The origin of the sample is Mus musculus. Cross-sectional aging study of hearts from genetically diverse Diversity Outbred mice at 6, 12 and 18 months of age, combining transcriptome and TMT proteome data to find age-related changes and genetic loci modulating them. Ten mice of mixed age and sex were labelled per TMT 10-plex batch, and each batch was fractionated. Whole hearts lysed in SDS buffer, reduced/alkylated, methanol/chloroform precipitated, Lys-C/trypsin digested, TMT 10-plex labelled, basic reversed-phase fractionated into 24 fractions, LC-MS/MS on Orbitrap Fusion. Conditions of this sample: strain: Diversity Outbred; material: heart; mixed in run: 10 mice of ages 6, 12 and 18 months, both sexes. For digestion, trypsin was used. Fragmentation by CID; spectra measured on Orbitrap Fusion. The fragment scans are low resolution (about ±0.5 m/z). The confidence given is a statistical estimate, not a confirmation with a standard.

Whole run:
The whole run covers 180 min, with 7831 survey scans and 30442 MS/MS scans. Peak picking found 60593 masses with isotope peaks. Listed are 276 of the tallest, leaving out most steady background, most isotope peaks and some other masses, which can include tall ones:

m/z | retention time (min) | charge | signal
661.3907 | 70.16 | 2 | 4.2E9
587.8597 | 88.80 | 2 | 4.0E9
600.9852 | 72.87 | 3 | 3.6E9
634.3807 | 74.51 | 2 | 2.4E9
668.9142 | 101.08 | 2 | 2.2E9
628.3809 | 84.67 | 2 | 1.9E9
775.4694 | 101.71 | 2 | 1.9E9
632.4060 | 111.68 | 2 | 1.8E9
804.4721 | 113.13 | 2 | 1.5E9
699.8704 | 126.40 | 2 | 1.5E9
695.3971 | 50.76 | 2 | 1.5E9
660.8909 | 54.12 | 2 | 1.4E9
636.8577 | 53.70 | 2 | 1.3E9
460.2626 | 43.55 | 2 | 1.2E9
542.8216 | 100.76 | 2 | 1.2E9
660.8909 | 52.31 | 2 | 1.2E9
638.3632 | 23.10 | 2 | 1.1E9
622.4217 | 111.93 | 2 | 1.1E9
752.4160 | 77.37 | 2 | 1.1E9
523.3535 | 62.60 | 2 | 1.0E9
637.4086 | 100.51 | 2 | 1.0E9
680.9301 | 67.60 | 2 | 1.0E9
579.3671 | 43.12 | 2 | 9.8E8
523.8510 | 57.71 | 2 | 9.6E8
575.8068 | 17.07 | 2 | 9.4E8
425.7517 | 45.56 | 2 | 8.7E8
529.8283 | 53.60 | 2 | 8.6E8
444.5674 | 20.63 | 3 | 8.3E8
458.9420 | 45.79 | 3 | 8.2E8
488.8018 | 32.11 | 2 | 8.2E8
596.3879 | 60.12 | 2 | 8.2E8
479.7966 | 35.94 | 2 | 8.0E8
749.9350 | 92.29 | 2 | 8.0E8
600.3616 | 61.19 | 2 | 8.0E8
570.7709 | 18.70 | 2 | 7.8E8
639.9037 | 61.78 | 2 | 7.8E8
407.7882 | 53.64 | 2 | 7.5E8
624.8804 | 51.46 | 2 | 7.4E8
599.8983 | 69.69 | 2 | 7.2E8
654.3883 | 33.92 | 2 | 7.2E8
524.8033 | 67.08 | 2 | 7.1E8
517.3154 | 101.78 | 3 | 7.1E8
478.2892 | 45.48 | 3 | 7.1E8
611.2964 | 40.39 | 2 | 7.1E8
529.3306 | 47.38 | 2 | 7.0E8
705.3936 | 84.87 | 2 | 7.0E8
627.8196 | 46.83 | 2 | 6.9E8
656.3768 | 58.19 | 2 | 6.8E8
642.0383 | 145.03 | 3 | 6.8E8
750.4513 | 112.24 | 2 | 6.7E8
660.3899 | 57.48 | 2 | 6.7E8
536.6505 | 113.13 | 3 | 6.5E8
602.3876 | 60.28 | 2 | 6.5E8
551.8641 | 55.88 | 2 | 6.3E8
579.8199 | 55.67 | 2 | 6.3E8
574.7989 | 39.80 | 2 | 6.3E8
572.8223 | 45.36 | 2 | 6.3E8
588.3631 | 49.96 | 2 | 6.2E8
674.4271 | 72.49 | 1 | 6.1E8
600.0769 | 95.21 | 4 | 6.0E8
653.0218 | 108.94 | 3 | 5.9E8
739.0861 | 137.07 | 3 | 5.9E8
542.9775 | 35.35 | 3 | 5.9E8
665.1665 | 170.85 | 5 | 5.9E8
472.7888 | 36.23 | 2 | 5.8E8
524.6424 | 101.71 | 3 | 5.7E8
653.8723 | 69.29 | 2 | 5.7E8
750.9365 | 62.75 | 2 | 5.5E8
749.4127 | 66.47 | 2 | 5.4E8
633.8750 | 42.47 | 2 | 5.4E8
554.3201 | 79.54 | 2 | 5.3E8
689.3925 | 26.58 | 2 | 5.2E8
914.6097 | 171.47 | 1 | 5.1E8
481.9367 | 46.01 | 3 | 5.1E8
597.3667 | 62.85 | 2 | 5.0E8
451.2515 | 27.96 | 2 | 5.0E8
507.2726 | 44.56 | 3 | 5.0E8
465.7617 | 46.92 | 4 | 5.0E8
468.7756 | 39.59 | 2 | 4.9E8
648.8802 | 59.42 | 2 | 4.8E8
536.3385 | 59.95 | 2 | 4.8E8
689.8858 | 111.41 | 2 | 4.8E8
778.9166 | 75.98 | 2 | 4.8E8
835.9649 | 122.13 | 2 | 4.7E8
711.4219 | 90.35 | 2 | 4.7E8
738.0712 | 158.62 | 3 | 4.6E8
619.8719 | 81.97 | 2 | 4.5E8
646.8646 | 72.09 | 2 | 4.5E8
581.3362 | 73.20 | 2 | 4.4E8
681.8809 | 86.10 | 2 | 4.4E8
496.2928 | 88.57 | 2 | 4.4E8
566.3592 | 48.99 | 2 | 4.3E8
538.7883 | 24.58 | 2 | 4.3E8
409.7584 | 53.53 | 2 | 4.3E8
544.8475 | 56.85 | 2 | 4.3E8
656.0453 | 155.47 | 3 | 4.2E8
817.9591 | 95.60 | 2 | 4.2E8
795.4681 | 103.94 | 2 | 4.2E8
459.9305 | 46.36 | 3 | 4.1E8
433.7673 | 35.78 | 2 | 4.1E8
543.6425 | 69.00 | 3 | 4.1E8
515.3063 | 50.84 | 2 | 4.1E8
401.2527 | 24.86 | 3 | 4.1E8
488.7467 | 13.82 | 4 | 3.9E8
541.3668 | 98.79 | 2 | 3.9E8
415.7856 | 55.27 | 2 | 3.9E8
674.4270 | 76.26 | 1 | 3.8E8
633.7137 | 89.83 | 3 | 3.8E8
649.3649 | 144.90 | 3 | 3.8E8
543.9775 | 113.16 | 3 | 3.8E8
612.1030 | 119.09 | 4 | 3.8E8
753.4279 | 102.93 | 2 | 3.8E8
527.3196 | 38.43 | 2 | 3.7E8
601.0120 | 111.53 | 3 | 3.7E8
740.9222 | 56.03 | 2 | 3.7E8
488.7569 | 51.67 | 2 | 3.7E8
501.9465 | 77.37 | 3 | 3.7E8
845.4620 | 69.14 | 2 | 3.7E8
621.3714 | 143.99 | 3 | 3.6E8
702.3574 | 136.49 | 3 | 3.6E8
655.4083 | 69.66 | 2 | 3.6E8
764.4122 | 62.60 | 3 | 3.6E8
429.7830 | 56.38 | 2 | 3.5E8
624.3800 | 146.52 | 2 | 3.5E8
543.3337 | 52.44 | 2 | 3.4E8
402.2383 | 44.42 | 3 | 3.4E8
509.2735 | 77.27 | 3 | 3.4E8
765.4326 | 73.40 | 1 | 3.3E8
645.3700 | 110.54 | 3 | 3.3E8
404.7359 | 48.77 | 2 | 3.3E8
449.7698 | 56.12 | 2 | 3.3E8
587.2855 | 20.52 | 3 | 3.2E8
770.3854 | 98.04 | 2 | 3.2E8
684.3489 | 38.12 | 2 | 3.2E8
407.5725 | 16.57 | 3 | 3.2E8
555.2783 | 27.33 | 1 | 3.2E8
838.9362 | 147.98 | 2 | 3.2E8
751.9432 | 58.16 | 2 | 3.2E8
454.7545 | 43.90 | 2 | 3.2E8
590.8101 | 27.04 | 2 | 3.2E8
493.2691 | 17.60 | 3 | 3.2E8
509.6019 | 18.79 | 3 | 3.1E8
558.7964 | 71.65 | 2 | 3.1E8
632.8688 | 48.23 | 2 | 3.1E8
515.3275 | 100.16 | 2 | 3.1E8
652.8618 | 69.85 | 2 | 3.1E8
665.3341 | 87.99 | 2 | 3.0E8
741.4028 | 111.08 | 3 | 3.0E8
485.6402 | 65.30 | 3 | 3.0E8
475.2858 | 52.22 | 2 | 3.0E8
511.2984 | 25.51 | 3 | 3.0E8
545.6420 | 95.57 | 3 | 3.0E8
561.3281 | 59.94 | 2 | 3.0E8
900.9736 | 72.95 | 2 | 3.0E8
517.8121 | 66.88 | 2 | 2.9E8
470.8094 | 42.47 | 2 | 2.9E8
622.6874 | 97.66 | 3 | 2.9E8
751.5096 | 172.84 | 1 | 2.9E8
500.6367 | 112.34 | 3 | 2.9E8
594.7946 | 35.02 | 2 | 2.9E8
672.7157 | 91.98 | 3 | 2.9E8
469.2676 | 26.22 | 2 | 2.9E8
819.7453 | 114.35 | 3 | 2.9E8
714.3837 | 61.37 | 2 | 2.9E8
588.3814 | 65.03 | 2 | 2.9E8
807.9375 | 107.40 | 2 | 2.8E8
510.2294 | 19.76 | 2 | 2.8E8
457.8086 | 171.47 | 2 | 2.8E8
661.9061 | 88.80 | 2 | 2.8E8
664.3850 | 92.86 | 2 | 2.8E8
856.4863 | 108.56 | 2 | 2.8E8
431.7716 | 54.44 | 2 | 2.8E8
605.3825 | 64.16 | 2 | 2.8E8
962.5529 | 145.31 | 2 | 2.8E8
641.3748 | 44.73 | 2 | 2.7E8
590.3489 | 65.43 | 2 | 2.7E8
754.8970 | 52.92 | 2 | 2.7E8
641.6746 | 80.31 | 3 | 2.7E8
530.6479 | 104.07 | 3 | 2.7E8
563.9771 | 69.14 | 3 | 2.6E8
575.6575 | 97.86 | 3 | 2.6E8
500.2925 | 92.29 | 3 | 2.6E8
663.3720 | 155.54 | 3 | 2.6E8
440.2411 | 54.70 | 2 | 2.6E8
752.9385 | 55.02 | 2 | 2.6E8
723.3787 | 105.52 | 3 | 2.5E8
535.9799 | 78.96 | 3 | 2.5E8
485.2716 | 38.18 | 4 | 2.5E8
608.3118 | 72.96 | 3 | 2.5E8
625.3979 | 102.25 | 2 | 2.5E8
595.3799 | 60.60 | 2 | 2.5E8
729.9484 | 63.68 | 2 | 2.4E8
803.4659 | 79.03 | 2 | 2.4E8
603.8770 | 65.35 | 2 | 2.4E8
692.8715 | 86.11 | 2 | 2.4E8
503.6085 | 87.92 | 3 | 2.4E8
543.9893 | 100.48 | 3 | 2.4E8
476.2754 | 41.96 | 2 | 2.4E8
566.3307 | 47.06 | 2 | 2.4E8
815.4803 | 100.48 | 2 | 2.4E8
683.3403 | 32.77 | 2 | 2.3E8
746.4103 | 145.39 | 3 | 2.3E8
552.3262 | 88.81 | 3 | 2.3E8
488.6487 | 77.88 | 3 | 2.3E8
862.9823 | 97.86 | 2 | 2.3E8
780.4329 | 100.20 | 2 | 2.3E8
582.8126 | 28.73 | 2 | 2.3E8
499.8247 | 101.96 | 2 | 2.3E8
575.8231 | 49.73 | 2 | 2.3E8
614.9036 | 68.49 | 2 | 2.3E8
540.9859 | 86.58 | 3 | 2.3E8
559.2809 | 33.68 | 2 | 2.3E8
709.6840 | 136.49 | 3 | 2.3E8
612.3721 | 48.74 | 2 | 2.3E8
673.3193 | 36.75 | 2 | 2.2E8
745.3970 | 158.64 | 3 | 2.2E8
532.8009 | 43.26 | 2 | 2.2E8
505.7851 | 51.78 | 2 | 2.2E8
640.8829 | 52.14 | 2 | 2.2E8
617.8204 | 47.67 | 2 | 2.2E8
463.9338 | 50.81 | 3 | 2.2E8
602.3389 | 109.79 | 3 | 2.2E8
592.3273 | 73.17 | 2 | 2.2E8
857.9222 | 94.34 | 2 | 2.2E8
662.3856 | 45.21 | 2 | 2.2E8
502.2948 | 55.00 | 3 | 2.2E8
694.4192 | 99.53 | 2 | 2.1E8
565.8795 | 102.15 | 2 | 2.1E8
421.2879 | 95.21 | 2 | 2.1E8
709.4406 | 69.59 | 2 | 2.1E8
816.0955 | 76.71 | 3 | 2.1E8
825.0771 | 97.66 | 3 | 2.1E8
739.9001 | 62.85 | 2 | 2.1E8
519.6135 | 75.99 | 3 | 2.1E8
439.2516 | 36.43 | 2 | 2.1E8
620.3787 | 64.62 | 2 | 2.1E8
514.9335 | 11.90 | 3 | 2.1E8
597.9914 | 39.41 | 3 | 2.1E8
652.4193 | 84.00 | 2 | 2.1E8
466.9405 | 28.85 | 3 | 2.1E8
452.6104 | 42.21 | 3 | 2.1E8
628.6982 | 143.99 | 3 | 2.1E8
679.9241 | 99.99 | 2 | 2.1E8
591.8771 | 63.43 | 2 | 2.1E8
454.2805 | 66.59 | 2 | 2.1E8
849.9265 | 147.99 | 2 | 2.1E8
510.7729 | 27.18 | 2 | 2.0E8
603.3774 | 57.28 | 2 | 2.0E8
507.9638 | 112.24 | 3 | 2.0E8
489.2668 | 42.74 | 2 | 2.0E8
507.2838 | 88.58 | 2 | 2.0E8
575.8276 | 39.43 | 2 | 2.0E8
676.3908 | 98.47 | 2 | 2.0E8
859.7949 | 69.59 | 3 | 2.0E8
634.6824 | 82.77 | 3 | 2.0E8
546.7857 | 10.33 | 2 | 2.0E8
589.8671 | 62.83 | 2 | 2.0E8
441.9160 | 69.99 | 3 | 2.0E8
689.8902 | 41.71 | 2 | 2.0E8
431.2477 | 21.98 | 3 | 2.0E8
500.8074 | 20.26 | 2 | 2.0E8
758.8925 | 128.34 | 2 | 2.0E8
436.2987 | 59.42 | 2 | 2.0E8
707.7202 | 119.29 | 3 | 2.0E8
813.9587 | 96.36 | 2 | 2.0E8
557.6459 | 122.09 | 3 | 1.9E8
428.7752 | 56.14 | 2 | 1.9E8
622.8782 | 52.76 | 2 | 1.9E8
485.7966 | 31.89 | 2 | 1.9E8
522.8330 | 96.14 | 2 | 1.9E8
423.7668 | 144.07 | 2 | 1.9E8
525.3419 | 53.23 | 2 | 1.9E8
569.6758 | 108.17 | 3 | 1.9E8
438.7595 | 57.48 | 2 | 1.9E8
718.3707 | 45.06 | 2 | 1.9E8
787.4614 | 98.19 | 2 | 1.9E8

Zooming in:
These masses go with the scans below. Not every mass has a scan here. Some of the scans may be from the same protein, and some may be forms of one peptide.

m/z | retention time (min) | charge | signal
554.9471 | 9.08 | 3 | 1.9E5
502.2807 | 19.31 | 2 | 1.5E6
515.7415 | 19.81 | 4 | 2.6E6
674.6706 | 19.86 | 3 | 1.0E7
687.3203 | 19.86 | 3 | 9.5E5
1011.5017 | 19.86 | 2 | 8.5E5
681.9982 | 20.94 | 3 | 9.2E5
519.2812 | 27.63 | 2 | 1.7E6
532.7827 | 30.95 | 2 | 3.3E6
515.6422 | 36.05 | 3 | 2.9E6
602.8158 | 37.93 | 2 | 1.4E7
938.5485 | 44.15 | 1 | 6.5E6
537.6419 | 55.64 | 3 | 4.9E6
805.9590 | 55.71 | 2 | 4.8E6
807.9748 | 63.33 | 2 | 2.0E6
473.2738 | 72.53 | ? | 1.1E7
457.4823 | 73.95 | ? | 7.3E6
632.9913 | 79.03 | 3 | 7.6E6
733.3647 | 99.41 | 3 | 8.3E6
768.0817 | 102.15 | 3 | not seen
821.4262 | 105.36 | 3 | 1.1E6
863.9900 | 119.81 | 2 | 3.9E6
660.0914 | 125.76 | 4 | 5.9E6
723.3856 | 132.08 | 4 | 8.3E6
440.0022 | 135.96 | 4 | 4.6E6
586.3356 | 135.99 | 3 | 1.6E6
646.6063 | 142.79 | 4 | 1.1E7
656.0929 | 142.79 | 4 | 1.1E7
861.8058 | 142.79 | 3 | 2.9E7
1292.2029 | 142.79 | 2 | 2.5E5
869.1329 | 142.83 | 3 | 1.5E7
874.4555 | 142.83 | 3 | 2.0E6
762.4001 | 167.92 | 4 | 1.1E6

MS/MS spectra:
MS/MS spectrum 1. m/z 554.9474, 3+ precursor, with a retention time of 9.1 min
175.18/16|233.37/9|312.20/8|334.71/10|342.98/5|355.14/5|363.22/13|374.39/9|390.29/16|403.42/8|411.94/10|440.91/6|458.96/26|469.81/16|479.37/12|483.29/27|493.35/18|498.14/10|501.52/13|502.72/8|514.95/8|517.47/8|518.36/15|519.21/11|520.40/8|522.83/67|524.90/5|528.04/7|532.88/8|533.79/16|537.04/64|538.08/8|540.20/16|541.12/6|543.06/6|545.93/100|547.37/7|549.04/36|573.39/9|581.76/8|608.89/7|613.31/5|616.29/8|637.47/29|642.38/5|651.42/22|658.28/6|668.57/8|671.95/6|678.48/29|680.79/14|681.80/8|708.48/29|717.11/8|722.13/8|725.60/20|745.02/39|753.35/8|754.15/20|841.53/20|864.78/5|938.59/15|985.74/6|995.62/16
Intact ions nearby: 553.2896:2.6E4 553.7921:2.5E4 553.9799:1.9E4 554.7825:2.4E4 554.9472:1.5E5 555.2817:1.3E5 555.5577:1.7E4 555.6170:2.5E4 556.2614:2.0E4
Annotation: 175.18 y1, 363.22 b6++, 390.29 y3, 411.94 b7++, 469.81 y7++, 493.35 b8++, 518.36 y4, 524.90 y9-H2O++, 533.79 y9++, 549.04 precursor-H2O+++, 573.39 b9++ or y10-H2O++, 637.47 b10++, 668.57 b5, 671.95 b11-H2O++, 678.48 y5, 725.60 b6, 745.02 b12++, 841.53 y6, 938.59 y7, 985.74 b8, 995.62 y8
Peptide call: [TMT6plex]-RGGPAGPYC[Carbamidomethyl]QSQR - 99%
Source protein: Nondiscriminating glutamyl-tRNA synthetase EARS2, mitochondrial (Ears2, Q9CXJ1)

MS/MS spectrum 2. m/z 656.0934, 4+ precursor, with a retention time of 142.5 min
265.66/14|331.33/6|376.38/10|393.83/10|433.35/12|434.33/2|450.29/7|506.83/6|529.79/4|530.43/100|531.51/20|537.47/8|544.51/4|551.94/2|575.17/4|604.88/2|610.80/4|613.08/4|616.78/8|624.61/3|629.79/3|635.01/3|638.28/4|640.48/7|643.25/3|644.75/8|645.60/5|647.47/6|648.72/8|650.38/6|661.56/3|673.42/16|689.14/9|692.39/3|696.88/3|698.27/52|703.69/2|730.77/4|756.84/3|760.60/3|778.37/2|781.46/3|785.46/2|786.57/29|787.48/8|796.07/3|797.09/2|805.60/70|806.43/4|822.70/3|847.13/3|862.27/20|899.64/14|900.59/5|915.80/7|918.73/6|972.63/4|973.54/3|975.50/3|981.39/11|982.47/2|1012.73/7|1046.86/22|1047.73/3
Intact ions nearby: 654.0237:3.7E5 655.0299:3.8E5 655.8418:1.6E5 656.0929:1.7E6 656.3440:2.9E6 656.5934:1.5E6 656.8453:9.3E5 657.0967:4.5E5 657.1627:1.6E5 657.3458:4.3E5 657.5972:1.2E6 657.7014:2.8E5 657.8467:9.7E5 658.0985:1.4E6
Annotation: 265.66 y3++, 376.38 y1, 393.83 b6++, 433.35 y2, 434.33 y2 13C, 530.43 y3, 531.51 y3 13C, 544.51 b4, 661.56 y4, 673.42 b5 or y11++, 786.57 b6, 787.48 b6 13C, 805.60 y13++, 862.27 y14++, 899.64 b7, 900.59 b7 13C, 918.73 y15++, 981.39 b17++, 1012.73 b8, 1046.86 b18++
Peptide call: [TMT6plex]-SGLGELILPENEPGSSIMPGK[TMT6plex] with a calcium ion in place of two protons (+37.947 Da) (unlocalised) - 90%
Source protein: Fumarate hydratase, mitochondrial (Fh, P97807)

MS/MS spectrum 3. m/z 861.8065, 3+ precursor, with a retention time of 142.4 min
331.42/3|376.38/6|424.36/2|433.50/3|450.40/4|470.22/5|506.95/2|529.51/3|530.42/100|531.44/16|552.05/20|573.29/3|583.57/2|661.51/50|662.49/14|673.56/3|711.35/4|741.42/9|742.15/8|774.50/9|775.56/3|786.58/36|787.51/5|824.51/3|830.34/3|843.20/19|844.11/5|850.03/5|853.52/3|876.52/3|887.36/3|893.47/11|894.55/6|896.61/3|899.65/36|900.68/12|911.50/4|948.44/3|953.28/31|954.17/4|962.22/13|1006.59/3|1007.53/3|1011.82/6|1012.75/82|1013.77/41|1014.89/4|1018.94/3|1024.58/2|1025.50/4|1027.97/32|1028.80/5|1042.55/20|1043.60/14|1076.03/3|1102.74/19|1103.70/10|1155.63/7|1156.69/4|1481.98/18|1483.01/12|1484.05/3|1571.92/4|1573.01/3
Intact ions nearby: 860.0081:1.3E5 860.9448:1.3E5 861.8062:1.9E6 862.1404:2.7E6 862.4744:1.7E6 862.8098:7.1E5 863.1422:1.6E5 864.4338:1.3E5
Relative to scan 2, the neutral mass is about 37.95 Da lighter. Recurring here: scan 2's b8, y1, y2, y3 and y4. Shifted by that mass, divided by the ion's charge: scan 2's b17++ to 962.22, b18++ to 1027.97, y14++ to 843.20.
Annotation: 331.42 y4++, 376.38 y1, 433.50 y2, 530.42 y3, 531.44 y3 13C, 552.05 y9++, 661.51 y4, 662.49 y4 13C, 741.42 b12++, 774.50 y5, 775.56 y5 13C, 786.58 b6 or y13++, 843.20 y14++, 896.61 b16-H2O++, 899.65 b7 or y15++, 953.28 b17-H2O++, 962.22 b17++, 1012.75 b8, 1013.77 b8 13C, 1027.97 b18++, 1102.74 y9, 1103.70 y9 13C, 1481.98 b12, 1483.01 b12 13C, 1571.92 y13, 1573.01 y13 13C
Peptide call: [TMT6plex]-SGLGELILPENEPGSSIMPGK[TMT6plex] - 99%
Source protein: Fumarate hydratase, mitochondrial (Fh, P97807)

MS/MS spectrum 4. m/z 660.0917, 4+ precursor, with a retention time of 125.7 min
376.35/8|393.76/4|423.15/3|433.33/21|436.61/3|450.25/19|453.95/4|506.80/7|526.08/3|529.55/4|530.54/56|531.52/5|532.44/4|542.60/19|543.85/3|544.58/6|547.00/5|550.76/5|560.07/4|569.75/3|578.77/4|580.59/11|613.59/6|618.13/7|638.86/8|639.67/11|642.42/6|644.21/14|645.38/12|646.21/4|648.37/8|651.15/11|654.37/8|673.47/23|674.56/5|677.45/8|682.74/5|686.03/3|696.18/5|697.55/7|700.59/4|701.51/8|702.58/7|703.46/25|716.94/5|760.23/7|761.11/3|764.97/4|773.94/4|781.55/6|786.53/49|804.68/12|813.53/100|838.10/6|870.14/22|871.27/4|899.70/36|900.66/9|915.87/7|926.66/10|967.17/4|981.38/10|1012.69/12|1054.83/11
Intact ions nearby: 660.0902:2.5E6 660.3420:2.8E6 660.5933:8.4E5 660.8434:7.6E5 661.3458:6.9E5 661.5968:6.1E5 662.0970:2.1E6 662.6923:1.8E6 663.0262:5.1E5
Annotation: -
Peptide call: none found

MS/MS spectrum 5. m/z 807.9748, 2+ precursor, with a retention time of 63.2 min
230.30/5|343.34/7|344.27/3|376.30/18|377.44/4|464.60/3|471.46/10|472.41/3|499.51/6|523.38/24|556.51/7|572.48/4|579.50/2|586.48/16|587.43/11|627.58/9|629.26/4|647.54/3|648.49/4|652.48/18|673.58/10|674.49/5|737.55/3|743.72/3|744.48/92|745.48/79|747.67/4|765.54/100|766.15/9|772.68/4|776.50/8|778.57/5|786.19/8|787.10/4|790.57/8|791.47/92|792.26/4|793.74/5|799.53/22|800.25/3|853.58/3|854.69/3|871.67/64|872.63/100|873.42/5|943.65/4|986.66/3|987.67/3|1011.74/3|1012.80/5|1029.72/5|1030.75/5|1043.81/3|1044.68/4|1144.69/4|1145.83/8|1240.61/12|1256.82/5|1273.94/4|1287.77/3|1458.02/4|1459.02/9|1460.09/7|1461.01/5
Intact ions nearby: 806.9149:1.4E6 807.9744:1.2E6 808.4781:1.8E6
Annotation: 343.34 b1, 376.30 y1, 377.44 y1 13C, 471.46 b2 or y2-H2O, 572.48 b3, 586.48 y3, 673.58 y4, 674.49 y4 13C, 744.48 b5, 853.58 y6-H2O, 854.69 y6-NH3, 871.67 y6, 986.66 y7, 1011.74 b8-H2O, 1029.72 b8, 1043.81 y8, 1144.69 y9
Peptide call: [TMT6plex]-LQTGDPTSPIK[TMT6plex] - 99%
Source protein: Microtubule-associated tumor suppressor candidate 2 homolog (Mtus2, Q3UHD3)

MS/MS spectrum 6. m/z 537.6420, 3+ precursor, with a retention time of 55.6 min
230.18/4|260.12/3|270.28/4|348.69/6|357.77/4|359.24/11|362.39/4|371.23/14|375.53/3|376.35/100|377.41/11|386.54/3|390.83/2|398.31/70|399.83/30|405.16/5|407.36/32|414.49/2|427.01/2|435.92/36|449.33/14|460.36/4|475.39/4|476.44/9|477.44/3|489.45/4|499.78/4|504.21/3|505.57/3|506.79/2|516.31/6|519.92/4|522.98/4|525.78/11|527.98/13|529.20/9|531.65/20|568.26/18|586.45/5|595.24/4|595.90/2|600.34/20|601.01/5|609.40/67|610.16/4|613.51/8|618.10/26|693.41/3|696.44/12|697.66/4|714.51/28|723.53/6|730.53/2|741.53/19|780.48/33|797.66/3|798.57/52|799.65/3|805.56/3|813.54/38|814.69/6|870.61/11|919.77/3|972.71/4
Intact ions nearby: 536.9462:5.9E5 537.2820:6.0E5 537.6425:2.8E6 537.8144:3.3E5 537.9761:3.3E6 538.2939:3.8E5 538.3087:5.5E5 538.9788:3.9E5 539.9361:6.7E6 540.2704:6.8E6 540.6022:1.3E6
Annotation: 270.28 y2++, 357.77 b5++, 359.24 y1-NH3, 371.23 y4++, 376.35 y1, 377.41 y1 13C, 398.31 b6-H2O++, 399.83 y5++, 407.36 b6++, 414.49 b2, 435.92 b7++, 449.33 y6++, 499.78 y7++, 527.98 b9-H2O++, 531.65 precursor-H2O+++, 609.40 b10-H2O++ or y3-NH3, 613.51 b4, 696.44 b5-H2O, 714.51 b5, 723.53 y4-H2O, 741.53 y4, 798.57 y5, 799.65 y5 13C, 813.54 b6, 814.69 b6 13C, 870.61 b7
Peptide call: [TMT6plex]-ALQATVGN[Deamidated]SYK[TMT6plex] - 98%
Source protein: Lysosome-associated membrane glycoprotein 1 (Lamp1, P11438)

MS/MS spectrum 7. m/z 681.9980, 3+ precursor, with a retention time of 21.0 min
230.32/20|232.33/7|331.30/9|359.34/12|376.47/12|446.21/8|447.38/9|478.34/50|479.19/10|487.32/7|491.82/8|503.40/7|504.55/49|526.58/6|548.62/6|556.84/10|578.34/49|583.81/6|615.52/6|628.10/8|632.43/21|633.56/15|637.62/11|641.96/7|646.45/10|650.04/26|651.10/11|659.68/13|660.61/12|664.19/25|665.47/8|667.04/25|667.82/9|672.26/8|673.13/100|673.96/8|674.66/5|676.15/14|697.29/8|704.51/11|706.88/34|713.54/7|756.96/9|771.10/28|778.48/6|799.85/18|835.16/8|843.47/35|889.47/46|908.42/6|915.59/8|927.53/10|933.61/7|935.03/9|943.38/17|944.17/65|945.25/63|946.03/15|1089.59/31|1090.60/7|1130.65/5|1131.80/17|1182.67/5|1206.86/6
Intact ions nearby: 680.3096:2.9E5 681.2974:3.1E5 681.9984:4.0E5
Annotation: 331.30 a1, 359.34 b1, 376.47 y1, 446.21 b2, 447.38 y2, 478.34 y8++, 487.32 y3-NH3, 503.40 b3, 504.55 y3, 578.34 y10++, 632.43 b4, 676.15 precursor-H2O+++, 706.88 y13++, 771.10 b14++, 835.16 b16++, 843.47 y16++, 889.47 b7, 1089.59 b9, 1090.60 b9 13C
Peptide call: [TMT6plex]-ESGEGAEAEGATAEGAK[TMT6plex] and a sodium ion in place of a proton (+21.982 Da), position not fixed by the fragments - 90%
Source protein: Myristoylated alanine-rich C-kinase substrate (Marcks, P26645)

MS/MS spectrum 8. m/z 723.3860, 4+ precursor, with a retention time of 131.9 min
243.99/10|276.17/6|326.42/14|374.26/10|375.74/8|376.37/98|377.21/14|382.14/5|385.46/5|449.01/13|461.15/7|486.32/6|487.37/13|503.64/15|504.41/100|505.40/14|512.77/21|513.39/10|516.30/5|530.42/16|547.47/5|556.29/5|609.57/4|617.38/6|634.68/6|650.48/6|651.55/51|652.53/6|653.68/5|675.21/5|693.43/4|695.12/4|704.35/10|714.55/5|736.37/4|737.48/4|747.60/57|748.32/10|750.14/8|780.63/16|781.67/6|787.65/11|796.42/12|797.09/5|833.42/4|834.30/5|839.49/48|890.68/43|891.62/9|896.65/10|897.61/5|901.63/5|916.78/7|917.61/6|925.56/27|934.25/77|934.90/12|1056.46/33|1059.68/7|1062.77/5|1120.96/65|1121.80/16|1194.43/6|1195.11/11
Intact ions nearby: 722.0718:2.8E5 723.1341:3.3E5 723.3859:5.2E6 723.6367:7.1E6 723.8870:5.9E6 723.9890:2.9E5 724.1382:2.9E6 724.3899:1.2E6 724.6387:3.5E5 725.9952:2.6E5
Annotation: 326.42 y3++, 376.37 y1, 377.21 y1 13C, 449.01 b6++, 487.37 y2-NH3, 504.41 y2, 505.40 y2 13C, 512.77 y6++, 530.42 b7++, 609.57 b3, 651.55 y3, 652.53 y3 13C, 704.35 y15+++, 747.60 b17+++, 750.14 b10++, 780.63 y4, 834.30 b12++, 839.49 b19+++, 890.68 b13++, 896.65 b6, 897.61 b6 13C, 916.78 y13++, 934.25 b14++, 1056.46 b16++, 1059.68 b7, 1120.96 b17++, 1194.43 b18++
Peptide call: [TMT6plex]-LHEATDYPWRPALSPFEFQK[TMT6plex] - 99%
Source protein: Laminin subunit gamma-1 (Lamc1, P02468)

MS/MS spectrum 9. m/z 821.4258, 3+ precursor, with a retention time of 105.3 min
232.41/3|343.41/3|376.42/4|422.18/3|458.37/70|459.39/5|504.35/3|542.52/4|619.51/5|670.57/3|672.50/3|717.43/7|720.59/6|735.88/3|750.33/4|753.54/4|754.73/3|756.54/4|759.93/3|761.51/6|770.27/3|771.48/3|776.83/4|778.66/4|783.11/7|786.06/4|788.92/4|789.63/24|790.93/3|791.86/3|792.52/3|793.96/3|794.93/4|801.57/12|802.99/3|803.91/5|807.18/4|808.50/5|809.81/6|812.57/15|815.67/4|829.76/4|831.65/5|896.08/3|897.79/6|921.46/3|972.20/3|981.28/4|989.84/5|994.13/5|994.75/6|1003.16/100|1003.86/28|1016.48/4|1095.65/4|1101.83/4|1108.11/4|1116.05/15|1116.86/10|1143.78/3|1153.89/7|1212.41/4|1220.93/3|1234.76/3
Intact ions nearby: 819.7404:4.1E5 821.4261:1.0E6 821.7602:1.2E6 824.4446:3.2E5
Annotation: -
Peptide call: none found

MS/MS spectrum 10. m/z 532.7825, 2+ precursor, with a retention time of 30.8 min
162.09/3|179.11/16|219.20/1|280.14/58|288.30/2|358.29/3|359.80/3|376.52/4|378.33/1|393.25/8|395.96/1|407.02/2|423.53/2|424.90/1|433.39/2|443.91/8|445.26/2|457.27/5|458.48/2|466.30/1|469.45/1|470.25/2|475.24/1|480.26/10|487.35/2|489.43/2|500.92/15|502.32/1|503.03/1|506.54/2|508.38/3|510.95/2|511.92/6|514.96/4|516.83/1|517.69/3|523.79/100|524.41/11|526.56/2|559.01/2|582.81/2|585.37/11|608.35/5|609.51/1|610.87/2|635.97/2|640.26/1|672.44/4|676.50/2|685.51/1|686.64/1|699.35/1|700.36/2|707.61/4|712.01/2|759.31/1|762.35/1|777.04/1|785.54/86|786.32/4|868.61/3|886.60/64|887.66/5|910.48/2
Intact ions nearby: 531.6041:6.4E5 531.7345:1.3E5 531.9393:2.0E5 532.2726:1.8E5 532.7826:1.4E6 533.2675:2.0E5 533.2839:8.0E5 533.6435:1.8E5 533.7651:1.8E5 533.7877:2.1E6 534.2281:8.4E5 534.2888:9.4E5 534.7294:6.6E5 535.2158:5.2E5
Annotation: 162.09 y1-NH3, 179.11 y1, 280.14 y2, 358.29 b1, 393.25 y3, 457.27 b2, 480.26 y4, 523.79 precursor-H2O++, 585.37 b3, 608.35 y5, 609.51 y5 13C, 672.44 b4, 785.54 b5, 868.61 b6-H2O, 886.60 b6, 887.66 b6 13C
Peptide call: [TMT6plex]-QVQSLTC[Carbamidomethyl] - 99%
Source protein: Vimentin (Vim, P20152)

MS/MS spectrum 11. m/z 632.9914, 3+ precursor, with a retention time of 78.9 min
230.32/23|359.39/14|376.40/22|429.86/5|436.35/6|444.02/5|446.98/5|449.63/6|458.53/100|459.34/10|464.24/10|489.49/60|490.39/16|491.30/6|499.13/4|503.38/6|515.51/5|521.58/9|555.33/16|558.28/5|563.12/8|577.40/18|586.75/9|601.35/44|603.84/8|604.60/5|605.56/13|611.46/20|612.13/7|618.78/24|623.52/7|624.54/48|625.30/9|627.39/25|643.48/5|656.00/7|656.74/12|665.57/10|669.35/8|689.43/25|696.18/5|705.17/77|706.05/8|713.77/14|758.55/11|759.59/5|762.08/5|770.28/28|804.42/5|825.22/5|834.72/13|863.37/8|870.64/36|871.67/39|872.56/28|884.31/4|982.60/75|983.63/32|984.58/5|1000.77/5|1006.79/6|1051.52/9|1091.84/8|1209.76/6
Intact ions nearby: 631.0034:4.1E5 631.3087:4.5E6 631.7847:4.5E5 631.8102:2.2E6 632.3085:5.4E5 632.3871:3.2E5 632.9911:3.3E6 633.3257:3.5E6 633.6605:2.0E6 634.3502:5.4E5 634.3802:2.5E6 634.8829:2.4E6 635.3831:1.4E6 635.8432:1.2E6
Annotation: -
Peptide call: no reliable match

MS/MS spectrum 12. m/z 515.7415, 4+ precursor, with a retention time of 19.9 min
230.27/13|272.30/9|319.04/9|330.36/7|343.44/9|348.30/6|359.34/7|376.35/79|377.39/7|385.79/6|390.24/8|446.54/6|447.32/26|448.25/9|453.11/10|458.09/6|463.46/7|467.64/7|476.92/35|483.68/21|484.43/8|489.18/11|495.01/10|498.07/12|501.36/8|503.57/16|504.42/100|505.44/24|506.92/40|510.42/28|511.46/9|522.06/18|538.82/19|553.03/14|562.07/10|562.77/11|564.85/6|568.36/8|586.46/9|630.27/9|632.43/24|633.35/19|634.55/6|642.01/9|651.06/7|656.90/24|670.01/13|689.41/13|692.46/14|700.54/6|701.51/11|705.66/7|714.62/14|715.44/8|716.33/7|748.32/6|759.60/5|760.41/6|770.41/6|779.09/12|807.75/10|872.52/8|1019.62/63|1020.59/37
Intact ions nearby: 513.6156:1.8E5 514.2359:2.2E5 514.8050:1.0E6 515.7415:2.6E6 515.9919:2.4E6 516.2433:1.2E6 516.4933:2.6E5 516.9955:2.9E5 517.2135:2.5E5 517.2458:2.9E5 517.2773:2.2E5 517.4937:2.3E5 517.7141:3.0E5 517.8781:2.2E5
Compared with scan 7, the neutral mass is about 15.96 Da heavier. Recurring here: that scan's b4, y1, y2 and y3. Shifted by that mass, divided by the ion's charge: scan 7's b14++ to 779.09, y10++ to 586.46.
Annotation: 376.35 y1, 377.39 y1 13C, 447.32 y2, 448.25 y2 13C, 467.64 y8++, 504.42 y3, 505.44 y3 13C, 586.46 y10++, 632.43 b4, 651.06 y11++, 670.01 b12-H2O++, 689.41 b5, 714.62 b13++, 760.41 b6, 779.09 b14++, 807.75 b15++ or y15++
Peptide call: [TMT6plex]-ESGEGAEAEGATAEGAK[TMT6plex] with a calcium ion in place of two protons (+37.947 Da); the site is not settled - 90%
Source protein: Myristoylated alanine-rich C-kinase substrate (Marcks, P26645)

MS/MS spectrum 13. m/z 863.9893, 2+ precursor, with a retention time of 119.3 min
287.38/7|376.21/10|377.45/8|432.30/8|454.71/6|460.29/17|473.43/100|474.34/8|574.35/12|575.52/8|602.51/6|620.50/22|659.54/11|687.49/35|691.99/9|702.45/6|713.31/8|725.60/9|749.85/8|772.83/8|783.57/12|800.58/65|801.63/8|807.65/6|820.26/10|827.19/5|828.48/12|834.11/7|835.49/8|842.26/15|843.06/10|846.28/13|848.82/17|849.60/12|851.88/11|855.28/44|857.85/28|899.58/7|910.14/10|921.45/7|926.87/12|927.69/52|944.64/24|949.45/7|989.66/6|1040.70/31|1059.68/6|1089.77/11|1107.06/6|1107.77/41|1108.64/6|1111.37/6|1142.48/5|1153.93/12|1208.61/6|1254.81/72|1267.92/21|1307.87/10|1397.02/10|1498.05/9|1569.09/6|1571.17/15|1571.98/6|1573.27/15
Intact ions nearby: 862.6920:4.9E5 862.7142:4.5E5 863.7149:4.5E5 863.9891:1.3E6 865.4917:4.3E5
Annotation: 432.30 a2, 460.29 b2, 473.43 y2, 474.34 y2 13C, 574.35 b3, 602.51 y3-H2O, 620.50 y3, 659.54 a4, 687.49 b4, 783.57 y4, 800.58 b5, 801.63 b5 13C, 855.28 precursor-H2O++, 927.69 y6, 944.64 b7, 1040.70 y7, 1089.77 b8-H2O, 1107.77 b8, 1108.64 b8 13C, 1153.93 y8, 1254.81 b9, 1267.92 y9, 1397.02 y10
Peptide call: [TMT6plex]-TENLLGSYFPK[TMT6plex] - 99%
Source protein: Proteasome activator complex subunit 1 (Psme1, P97371)

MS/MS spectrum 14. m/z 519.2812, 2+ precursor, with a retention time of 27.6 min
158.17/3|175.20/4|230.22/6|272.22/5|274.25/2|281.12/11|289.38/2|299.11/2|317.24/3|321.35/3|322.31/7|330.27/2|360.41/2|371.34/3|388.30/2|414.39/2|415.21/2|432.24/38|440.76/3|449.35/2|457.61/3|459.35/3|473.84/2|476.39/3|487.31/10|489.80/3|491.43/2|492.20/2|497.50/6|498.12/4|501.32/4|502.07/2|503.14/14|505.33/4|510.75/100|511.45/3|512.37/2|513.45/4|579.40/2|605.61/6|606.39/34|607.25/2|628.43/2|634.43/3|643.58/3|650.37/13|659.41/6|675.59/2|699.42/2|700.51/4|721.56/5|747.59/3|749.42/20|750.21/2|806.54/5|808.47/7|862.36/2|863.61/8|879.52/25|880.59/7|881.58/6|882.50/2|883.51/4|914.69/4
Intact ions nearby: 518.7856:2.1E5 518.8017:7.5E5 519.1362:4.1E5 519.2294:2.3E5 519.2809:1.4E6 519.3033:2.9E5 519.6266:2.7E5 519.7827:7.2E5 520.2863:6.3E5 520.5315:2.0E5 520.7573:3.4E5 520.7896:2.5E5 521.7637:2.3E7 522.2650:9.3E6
Annotation: 158.17 y1-NH3, 175.20 y1, 230.22 y5++, 272.22 y3-NH3, 317.24 b1, 371.34 y4-NH3, 388.30 y4, 432.24 b2, 459.35 y5, 510.75 precursor-H2O++, 579.40 b3, 606.39 y6, 607.25 y6 13C, 650.37 b4, 749.42 b5, 806.54 b6, 863.61 b7
Peptide call: [TMT6plex]-SDFAVGGR - 99%
Source protein: Laminin subunit gamma-1 (Lamc1, P02468)

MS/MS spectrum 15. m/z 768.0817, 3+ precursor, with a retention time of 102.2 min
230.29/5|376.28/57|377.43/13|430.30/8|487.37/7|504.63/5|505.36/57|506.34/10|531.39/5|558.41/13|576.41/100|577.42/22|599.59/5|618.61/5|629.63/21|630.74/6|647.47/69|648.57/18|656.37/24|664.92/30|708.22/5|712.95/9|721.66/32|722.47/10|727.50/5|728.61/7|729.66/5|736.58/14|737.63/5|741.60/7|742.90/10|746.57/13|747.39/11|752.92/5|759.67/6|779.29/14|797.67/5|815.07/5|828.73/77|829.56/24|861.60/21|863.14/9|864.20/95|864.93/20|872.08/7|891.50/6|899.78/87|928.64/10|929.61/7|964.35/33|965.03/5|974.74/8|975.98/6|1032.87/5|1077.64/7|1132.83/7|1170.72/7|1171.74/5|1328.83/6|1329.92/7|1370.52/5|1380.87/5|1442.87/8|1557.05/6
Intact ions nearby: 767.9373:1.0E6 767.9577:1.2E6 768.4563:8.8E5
Annotation: 376.28 y1, 377.43 y1 13C, 430.30 b2, 487.37 y2-H2O, 505.36 y2, 506.34 y2 13C, 531.39 b3, 576.41 y3, 577.42 y3 13C, 629.63 b9++, 647.47 y4, 648.57 y4 13C, 664.92 b10++, 721.66 b11++, 728.61 y5-H2O, 746.57 y5, 779.29 b12++, 828.73 b13++, 861.60 y6, 864.20 b14++, 899.78 b15++, 928.64 b6, 929.61 b6 13C, 964.35 b16++, 974.74 y7, 1132.83 y9, 1170.72 b8, 1171.74 b8 13C, 1328.83 b10
Peptide call: [TMT6plex]-TVTSFYNQSAIDVAAEK[TMT6plex] - 99%
Source protein: Branched-chain alpha-ketoacid dehydrogenase kinase (Bckdk, O55028)

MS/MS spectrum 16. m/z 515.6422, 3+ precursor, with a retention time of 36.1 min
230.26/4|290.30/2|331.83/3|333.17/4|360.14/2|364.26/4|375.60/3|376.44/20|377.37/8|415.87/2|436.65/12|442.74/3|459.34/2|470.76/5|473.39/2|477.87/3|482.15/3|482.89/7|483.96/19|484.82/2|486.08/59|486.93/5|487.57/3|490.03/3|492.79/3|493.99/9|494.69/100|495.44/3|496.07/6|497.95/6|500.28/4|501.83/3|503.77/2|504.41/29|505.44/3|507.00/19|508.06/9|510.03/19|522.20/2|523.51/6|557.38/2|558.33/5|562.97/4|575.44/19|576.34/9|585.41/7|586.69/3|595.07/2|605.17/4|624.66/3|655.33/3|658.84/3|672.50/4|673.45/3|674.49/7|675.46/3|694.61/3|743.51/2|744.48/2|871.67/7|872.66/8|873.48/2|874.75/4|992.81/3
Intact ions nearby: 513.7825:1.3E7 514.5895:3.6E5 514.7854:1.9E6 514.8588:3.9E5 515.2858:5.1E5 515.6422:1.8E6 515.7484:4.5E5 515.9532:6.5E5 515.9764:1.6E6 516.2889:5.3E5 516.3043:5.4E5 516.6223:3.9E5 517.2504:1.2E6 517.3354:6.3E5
Annotation: 376.44 y1, 436.65 b6++, 486.08 b7++, 504.41 y2, 505.44 y2 13C, 510.03 precursor-H2O+++, 557.38 y3-H2O, 575.44 y3, 576.34 y3 13C, 585.41 b9++, 672.50 b4, 674.49 y4, 675.46 y4 13C, 743.51 b5, 871.67 b6
Peptide call: [TMT6plex]-NLSQAQVAQK[TMT6plex] - 99%
Source protein: Nondiscriminating glutamyl-tRNA synthetase EARS2, mitochondrial (Ears2, Q9CXJ1)

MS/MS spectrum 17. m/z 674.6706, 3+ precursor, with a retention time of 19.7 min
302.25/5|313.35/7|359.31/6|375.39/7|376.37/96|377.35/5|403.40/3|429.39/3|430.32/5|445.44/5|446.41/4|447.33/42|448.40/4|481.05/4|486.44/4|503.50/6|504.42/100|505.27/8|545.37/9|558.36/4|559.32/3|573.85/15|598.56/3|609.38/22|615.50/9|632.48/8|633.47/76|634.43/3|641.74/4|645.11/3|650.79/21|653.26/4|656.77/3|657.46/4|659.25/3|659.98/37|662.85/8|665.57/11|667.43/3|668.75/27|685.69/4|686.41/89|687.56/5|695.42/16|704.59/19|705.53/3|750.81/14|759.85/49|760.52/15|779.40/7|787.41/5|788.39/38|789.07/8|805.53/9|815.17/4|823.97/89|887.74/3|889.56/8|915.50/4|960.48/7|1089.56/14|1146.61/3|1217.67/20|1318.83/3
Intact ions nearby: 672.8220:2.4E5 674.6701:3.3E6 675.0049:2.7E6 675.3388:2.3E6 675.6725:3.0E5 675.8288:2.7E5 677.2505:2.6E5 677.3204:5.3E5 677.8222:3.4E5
Compared with scan 7, the neutral mass is about 21.98 Da lighter. The peaks in common include that scan's b3, b4, b7, b9, y1, y2 and y3. Moved by the same mass, divided by the ion's charge: that scan's b14++ to 759.85, b16++ to 823.97.
Annotation: 376.37 y1, 377.35 y1 13C, 403.40 y6++, 429.39 y2-H2O, 430.32 y2-NH3, 447.33 y2, 448.40 y2 13C, 481.05 b8++, 486.44 y3-H2O, 503.50 b3, 504.42 y3, 505.27 y3 13C, 545.37 b9++, 573.85 b10++, 609.38 b11++, 615.50 y4-H2O, 632.48 b4, 633.47 y4, 634.43 y4 13C, 650.79 b12-H2O++, 659.98 b12++, 667.43 y12++, 668.75 precursor-H2O+++, 686.41 b13-H2O++, 695.42 b13++, 704.59 y5, 705.53 y5 13C, 759.85 b14++, 760.52 b6 or y14++, 779.40 b15-H2O++, 788.39 b15++, 789.07 y15++, 805.53 y6, 823.97 b16++, 889.56 b7, 960.48 b8, 1089.56 b9, 1146.61 b10, 1217.67 b11
Peptide call: [TMT6plex]-ESGEGAEAEGATAEGAK[TMT6plex] - 99%
Source protein: Myristoylated alanine-rich C-kinase substrate (Marcks, P26645)

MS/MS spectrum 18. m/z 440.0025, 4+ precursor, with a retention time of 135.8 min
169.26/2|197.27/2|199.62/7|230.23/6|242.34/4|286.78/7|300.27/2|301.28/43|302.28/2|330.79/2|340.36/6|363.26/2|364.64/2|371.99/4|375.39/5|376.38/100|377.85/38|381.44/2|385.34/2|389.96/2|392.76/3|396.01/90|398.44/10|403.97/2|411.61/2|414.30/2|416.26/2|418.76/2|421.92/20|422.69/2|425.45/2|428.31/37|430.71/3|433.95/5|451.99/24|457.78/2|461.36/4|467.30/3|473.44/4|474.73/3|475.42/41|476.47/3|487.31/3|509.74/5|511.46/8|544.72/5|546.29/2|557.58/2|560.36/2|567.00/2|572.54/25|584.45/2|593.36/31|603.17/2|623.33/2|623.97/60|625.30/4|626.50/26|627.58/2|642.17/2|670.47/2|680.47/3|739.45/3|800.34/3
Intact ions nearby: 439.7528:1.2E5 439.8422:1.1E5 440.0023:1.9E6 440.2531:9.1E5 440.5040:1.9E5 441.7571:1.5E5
Annotation: 286.78 y3++, 301.28 b1, 363.26 y4++, 376.38 y1, 398.44 b2, 461.36 y6++, 475.42 y2, 476.47 y2 13C, 511.46 b3, 572.54 y3, 593.36 b9++, 623.97 y9++, 626.50 b4, 627.58 b4 13C, 680.47 y10++
Peptide call: [TMT6plex]-APLDIPVPDPVK[TMT6plex] with a calcium ion in place of two protons (+37.947 Da); the site is not settled - 90%
Source protein: Proteasome activator complex subunit 1 (Psme1, P97371)

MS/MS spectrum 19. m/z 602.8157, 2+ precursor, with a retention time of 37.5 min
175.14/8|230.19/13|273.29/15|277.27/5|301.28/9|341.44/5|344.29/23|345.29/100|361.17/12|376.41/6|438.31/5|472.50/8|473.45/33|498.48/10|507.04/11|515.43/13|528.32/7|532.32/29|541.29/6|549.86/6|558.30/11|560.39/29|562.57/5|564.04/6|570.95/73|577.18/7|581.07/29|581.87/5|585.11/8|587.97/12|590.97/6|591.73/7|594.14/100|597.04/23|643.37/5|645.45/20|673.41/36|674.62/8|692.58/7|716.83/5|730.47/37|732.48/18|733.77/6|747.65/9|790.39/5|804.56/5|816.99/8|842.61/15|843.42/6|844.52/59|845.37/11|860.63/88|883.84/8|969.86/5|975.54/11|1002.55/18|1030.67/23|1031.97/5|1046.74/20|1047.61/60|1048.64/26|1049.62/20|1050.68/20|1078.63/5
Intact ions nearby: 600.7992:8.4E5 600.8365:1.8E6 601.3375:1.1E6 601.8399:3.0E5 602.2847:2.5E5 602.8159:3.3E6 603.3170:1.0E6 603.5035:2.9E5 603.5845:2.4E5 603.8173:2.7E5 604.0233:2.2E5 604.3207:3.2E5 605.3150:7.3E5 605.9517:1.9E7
Annotation: 175.14 y1, 344.29 y2-NH3, 345.29 b1, 361.17 y2, 473.45 b2, 532.32 y4, 560.39 b3, 594.14 precursor-H2O++, 645.45 y5, 673.41 b4, 730.47 b5, 732.48 y6, 842.61 y7-H2O, 844.52 b6, 845.37 b6 13C, 860.63 y7, 1030.67 b7
Peptide call: [TMT6plex]-DQSLGNWR - 99%
Source protein: Lamin-B2 (Lmnb2, P21619)

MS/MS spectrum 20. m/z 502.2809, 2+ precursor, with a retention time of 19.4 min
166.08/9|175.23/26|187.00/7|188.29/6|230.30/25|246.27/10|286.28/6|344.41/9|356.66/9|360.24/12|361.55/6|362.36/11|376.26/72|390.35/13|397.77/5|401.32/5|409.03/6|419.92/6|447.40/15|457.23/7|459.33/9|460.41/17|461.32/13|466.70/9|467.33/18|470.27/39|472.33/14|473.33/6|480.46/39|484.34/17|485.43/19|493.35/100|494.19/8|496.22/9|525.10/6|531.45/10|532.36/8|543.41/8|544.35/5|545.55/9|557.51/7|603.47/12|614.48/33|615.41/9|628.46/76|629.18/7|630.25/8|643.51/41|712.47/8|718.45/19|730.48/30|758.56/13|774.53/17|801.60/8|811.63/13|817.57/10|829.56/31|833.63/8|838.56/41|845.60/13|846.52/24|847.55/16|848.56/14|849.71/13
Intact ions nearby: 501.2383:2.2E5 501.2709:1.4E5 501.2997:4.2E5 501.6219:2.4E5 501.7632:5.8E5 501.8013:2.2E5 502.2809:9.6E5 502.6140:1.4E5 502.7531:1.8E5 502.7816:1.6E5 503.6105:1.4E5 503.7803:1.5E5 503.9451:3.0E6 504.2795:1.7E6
Annotation: 175.23 y1, 362.36 a1, 390.35 b1, 447.40 b2, 460.41 y4, 493.35 precursor-H2O++, 544.35 b3, 557.51 y5, 614.48 y6, 615.41 y6 13C, 643.51 b4, 712.47 b5-H2O, 730.48 b5, 801.60 a6, 811.63 b6-H2O, 829.56 b6
Peptide call: [TMT6plex]-C[Carbamidomethyl]GPVSVR - 98%
Source protein: Protein-glutamine gamma-glutamyltransferase 2 (Tgm2, P21981)

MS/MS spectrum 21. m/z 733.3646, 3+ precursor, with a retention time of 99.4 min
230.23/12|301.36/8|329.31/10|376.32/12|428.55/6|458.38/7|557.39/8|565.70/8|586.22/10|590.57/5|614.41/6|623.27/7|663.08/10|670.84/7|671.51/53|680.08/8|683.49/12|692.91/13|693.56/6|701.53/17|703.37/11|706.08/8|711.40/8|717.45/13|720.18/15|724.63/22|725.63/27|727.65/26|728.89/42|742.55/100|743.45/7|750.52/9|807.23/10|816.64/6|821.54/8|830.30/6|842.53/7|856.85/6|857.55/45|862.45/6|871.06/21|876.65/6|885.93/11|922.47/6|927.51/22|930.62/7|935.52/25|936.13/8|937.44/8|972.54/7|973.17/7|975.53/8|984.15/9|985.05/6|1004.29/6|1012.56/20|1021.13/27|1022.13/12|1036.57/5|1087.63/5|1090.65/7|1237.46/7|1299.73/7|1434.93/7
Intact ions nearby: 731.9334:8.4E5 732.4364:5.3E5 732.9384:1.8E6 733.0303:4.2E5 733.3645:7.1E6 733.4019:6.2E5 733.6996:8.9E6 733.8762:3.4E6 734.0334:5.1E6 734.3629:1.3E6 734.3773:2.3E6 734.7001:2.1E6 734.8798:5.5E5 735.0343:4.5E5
Annotation: 301.36 a1, 329.31 b1, 458.38 y4, 557.39 y5, 614.41 y6, 671.51 b10++, 717.45 b5, 727.65 precursor-H2O+++, 728.89 b11++, 742.55 y7, 743.45 y7 13C, 807.23 y14++, 816.64 b6, 821.54 b13++, 842.53 y15++, 857.55 y8, 871.06 b14++, 885.93 y16++, 927.51 b15++, 930.62 b7, 935.52 y17++, 984.15 b16++, 1012.56 b17++, 1090.65 b8
Peptide call: [TMT6plex]-VVSAMVNC[Carbamidomethyl]NDDQGVLLGR plus a sodium ion in place of a proton (+21.982 Da), site not determined - 90%
Source protein: Protein-glutamine gamma-glutamyltransferase 2 (Tgm2, P21981)

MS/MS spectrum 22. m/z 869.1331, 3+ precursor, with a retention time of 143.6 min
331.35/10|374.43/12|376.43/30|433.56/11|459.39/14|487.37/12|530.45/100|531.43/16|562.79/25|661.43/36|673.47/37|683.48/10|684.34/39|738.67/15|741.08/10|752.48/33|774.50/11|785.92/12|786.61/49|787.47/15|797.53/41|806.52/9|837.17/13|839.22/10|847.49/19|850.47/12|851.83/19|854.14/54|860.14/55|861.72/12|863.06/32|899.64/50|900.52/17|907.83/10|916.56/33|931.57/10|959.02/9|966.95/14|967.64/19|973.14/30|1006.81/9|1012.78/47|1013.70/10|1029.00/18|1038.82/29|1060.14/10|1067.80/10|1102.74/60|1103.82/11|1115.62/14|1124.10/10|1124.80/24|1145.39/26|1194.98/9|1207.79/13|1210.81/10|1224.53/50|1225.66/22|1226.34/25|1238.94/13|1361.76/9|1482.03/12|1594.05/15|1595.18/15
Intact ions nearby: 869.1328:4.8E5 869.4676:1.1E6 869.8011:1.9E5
Annotation: -
Peptide call: not identified

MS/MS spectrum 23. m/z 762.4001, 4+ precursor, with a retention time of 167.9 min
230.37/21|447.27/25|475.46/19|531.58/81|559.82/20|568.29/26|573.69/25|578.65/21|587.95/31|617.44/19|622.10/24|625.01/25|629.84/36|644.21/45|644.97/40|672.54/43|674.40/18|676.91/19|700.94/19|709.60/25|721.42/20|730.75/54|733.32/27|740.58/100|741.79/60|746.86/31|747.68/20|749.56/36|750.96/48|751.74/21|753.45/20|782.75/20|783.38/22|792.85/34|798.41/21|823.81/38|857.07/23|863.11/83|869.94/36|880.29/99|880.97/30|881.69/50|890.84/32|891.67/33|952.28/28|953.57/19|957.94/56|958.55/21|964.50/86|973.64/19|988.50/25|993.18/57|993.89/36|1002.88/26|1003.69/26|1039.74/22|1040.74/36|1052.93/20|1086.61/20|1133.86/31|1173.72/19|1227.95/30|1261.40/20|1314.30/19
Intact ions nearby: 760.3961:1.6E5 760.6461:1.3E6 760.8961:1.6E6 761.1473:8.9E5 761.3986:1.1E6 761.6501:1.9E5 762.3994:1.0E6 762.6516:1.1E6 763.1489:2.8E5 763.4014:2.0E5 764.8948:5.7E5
Annotation: -
Peptide call: unidentified

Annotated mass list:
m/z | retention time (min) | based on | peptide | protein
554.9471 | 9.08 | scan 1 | [TMT6plex]-RGGPAGPYC[Carbamidomethyl]QSQR | Ears2
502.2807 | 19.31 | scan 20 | [TMT6plex]-C[Carbamidomethyl]GPVSVR | Tgm2
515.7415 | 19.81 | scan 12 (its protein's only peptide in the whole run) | [TMT6plex]-ESGEGAEAEGATAEGAK[TMT6plex] with a calcium ion in place of two protons (+37.947 Da) (unlocalised) | Marcks (rests on one peptide)
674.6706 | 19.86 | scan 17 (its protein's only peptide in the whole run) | [TMT6plex]-ESGEGAEAEGATAEGAK[TMT6plex] | Marcks (rests on one peptide)
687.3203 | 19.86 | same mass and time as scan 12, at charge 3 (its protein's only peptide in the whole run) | [TMT6plex]-ESGEGAEAEGATAEGAK[TMT6plex] plus a calcium ion in place of two protons (+37.947 Da), site not determined | Marcks (rests on one peptide)
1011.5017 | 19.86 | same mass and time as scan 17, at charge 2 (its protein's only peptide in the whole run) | [TMT6plex]-ESGEGAEAEGATAEGAK[TMT6plex] | Marcks (rests on one peptide)
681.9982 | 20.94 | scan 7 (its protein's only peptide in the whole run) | [TMT6plex]-ESGEGAEAEGATAEGAK[TMT6plex] with a sodium ion in place of a proton (+21.982 Da); the site is not settled | Marcks (rests on one peptide)
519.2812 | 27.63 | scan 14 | [TMT6plex]-SDFAVGGR | Lamc1
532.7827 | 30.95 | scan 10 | [TMT6plex]-QVQSLTC[Carbamidomethyl] | Vim
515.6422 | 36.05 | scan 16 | [TMT6plex]-NLSQAQVAQK[TMT6plex] | Ears2
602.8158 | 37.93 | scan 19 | [TMT6plex]-DQSLGNWR | Lmnb2
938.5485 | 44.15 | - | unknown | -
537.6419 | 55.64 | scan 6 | [TMT6plex]-ALQATVGN[Deamidated]SYK[TMT6plex] | Lamp1
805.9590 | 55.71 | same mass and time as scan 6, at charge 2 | [TMT6plex]-ALQATVGN[Deamidated]SYK[TMT6plex] | Lamp1
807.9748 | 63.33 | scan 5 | [TMT6plex]-LQTGDPTSPIK[TMT6plex] | Mtus2
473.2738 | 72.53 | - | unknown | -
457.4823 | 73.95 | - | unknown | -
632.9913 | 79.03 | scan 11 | unknown | -
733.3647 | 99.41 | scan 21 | [TMT6plex]-VVSAMVNC[Carbamidomethyl]NDDQGVLLGR and a sodium ion in place of a proton (+21.982 Da), position not fixed by the fragments | Tgm2
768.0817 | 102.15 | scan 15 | [TMT6plex]-TVTSFYNQSAIDVAAEK[TMT6plex] | Bckdk
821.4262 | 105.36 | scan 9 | unknown | -
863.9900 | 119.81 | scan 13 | [TMT6plex]-TENLLGSYFPK[TMT6plex] | Psme1
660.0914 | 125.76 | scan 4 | unknown | -
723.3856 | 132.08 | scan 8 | [TMT6plex]-LHEATDYPWRPALSPFEFQK[TMT6plex] | Lamc1
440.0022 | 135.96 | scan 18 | [TMT6plex]-APLDIPVPDPVK[TMT6plex] with a calcium ion in place of two protons (+37.947 Da); the site is not settled | Psme1
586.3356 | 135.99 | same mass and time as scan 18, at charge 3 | [TMT6plex]-APLDIPVPDPVK[TMT6plex] + a calcium ion in place of two protons (+37.947 Da) (site open) | Psme1
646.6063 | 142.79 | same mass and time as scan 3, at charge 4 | [TMT6plex]-SGLGELILPENEPGSSIMPGK[TMT6plex] | Fh
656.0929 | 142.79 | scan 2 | [TMT6plex]-SGLGELILPENEPGSSIMPGK[TMT6plex] with a calcium ion in place of two protons (+37.947 Da) (unlocalised) | Fh
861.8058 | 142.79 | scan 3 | [TMT6plex]-SGLGELILPENEPGSSIMPGK[TMT6plex] | Fh
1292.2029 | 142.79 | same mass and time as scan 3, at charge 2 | [TMT6plex]-SGLGELILPENEPGSSIMPGK[TMT6plex] | Fh
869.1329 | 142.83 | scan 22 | unknown | -
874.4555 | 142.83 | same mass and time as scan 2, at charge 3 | [TMT6plex]-SGLGELILPENEPGSSIMPGK[TMT6plex] and a calcium ion in place of two protons (+37.947 Da), position not fixed by the fragments | Fh
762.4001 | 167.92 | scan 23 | unknown | -

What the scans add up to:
- Scans 1 and 16: 2 peptides of Nondiscriminating glutamyl-tRNA synthetase EARS2, mitochondrial (Ears2, Q9CXJ1). These scans cover residues 108-120 and 169-178 of its 523 residues.
- Scans 8 and 14: 2 peptides of Laminin subunit gamma-1 (Lamc1, P02468). These scans cover residues 276-283 and 625-644 of its 1607 residues.
- Scans 13 and 18: 2 peptides of Proteasome activator complex subunit 1 (Psme1, P97371). These scans cover residues 25-35 and 59-70 of its 249 residues.
- Scans 20 and 21: 2 peptides of Protein-glutamine gamma-glutamyltransferase 2 (Tgm2, P21981). These scans cover residues 223-240 and 371-377 of its 686 residues.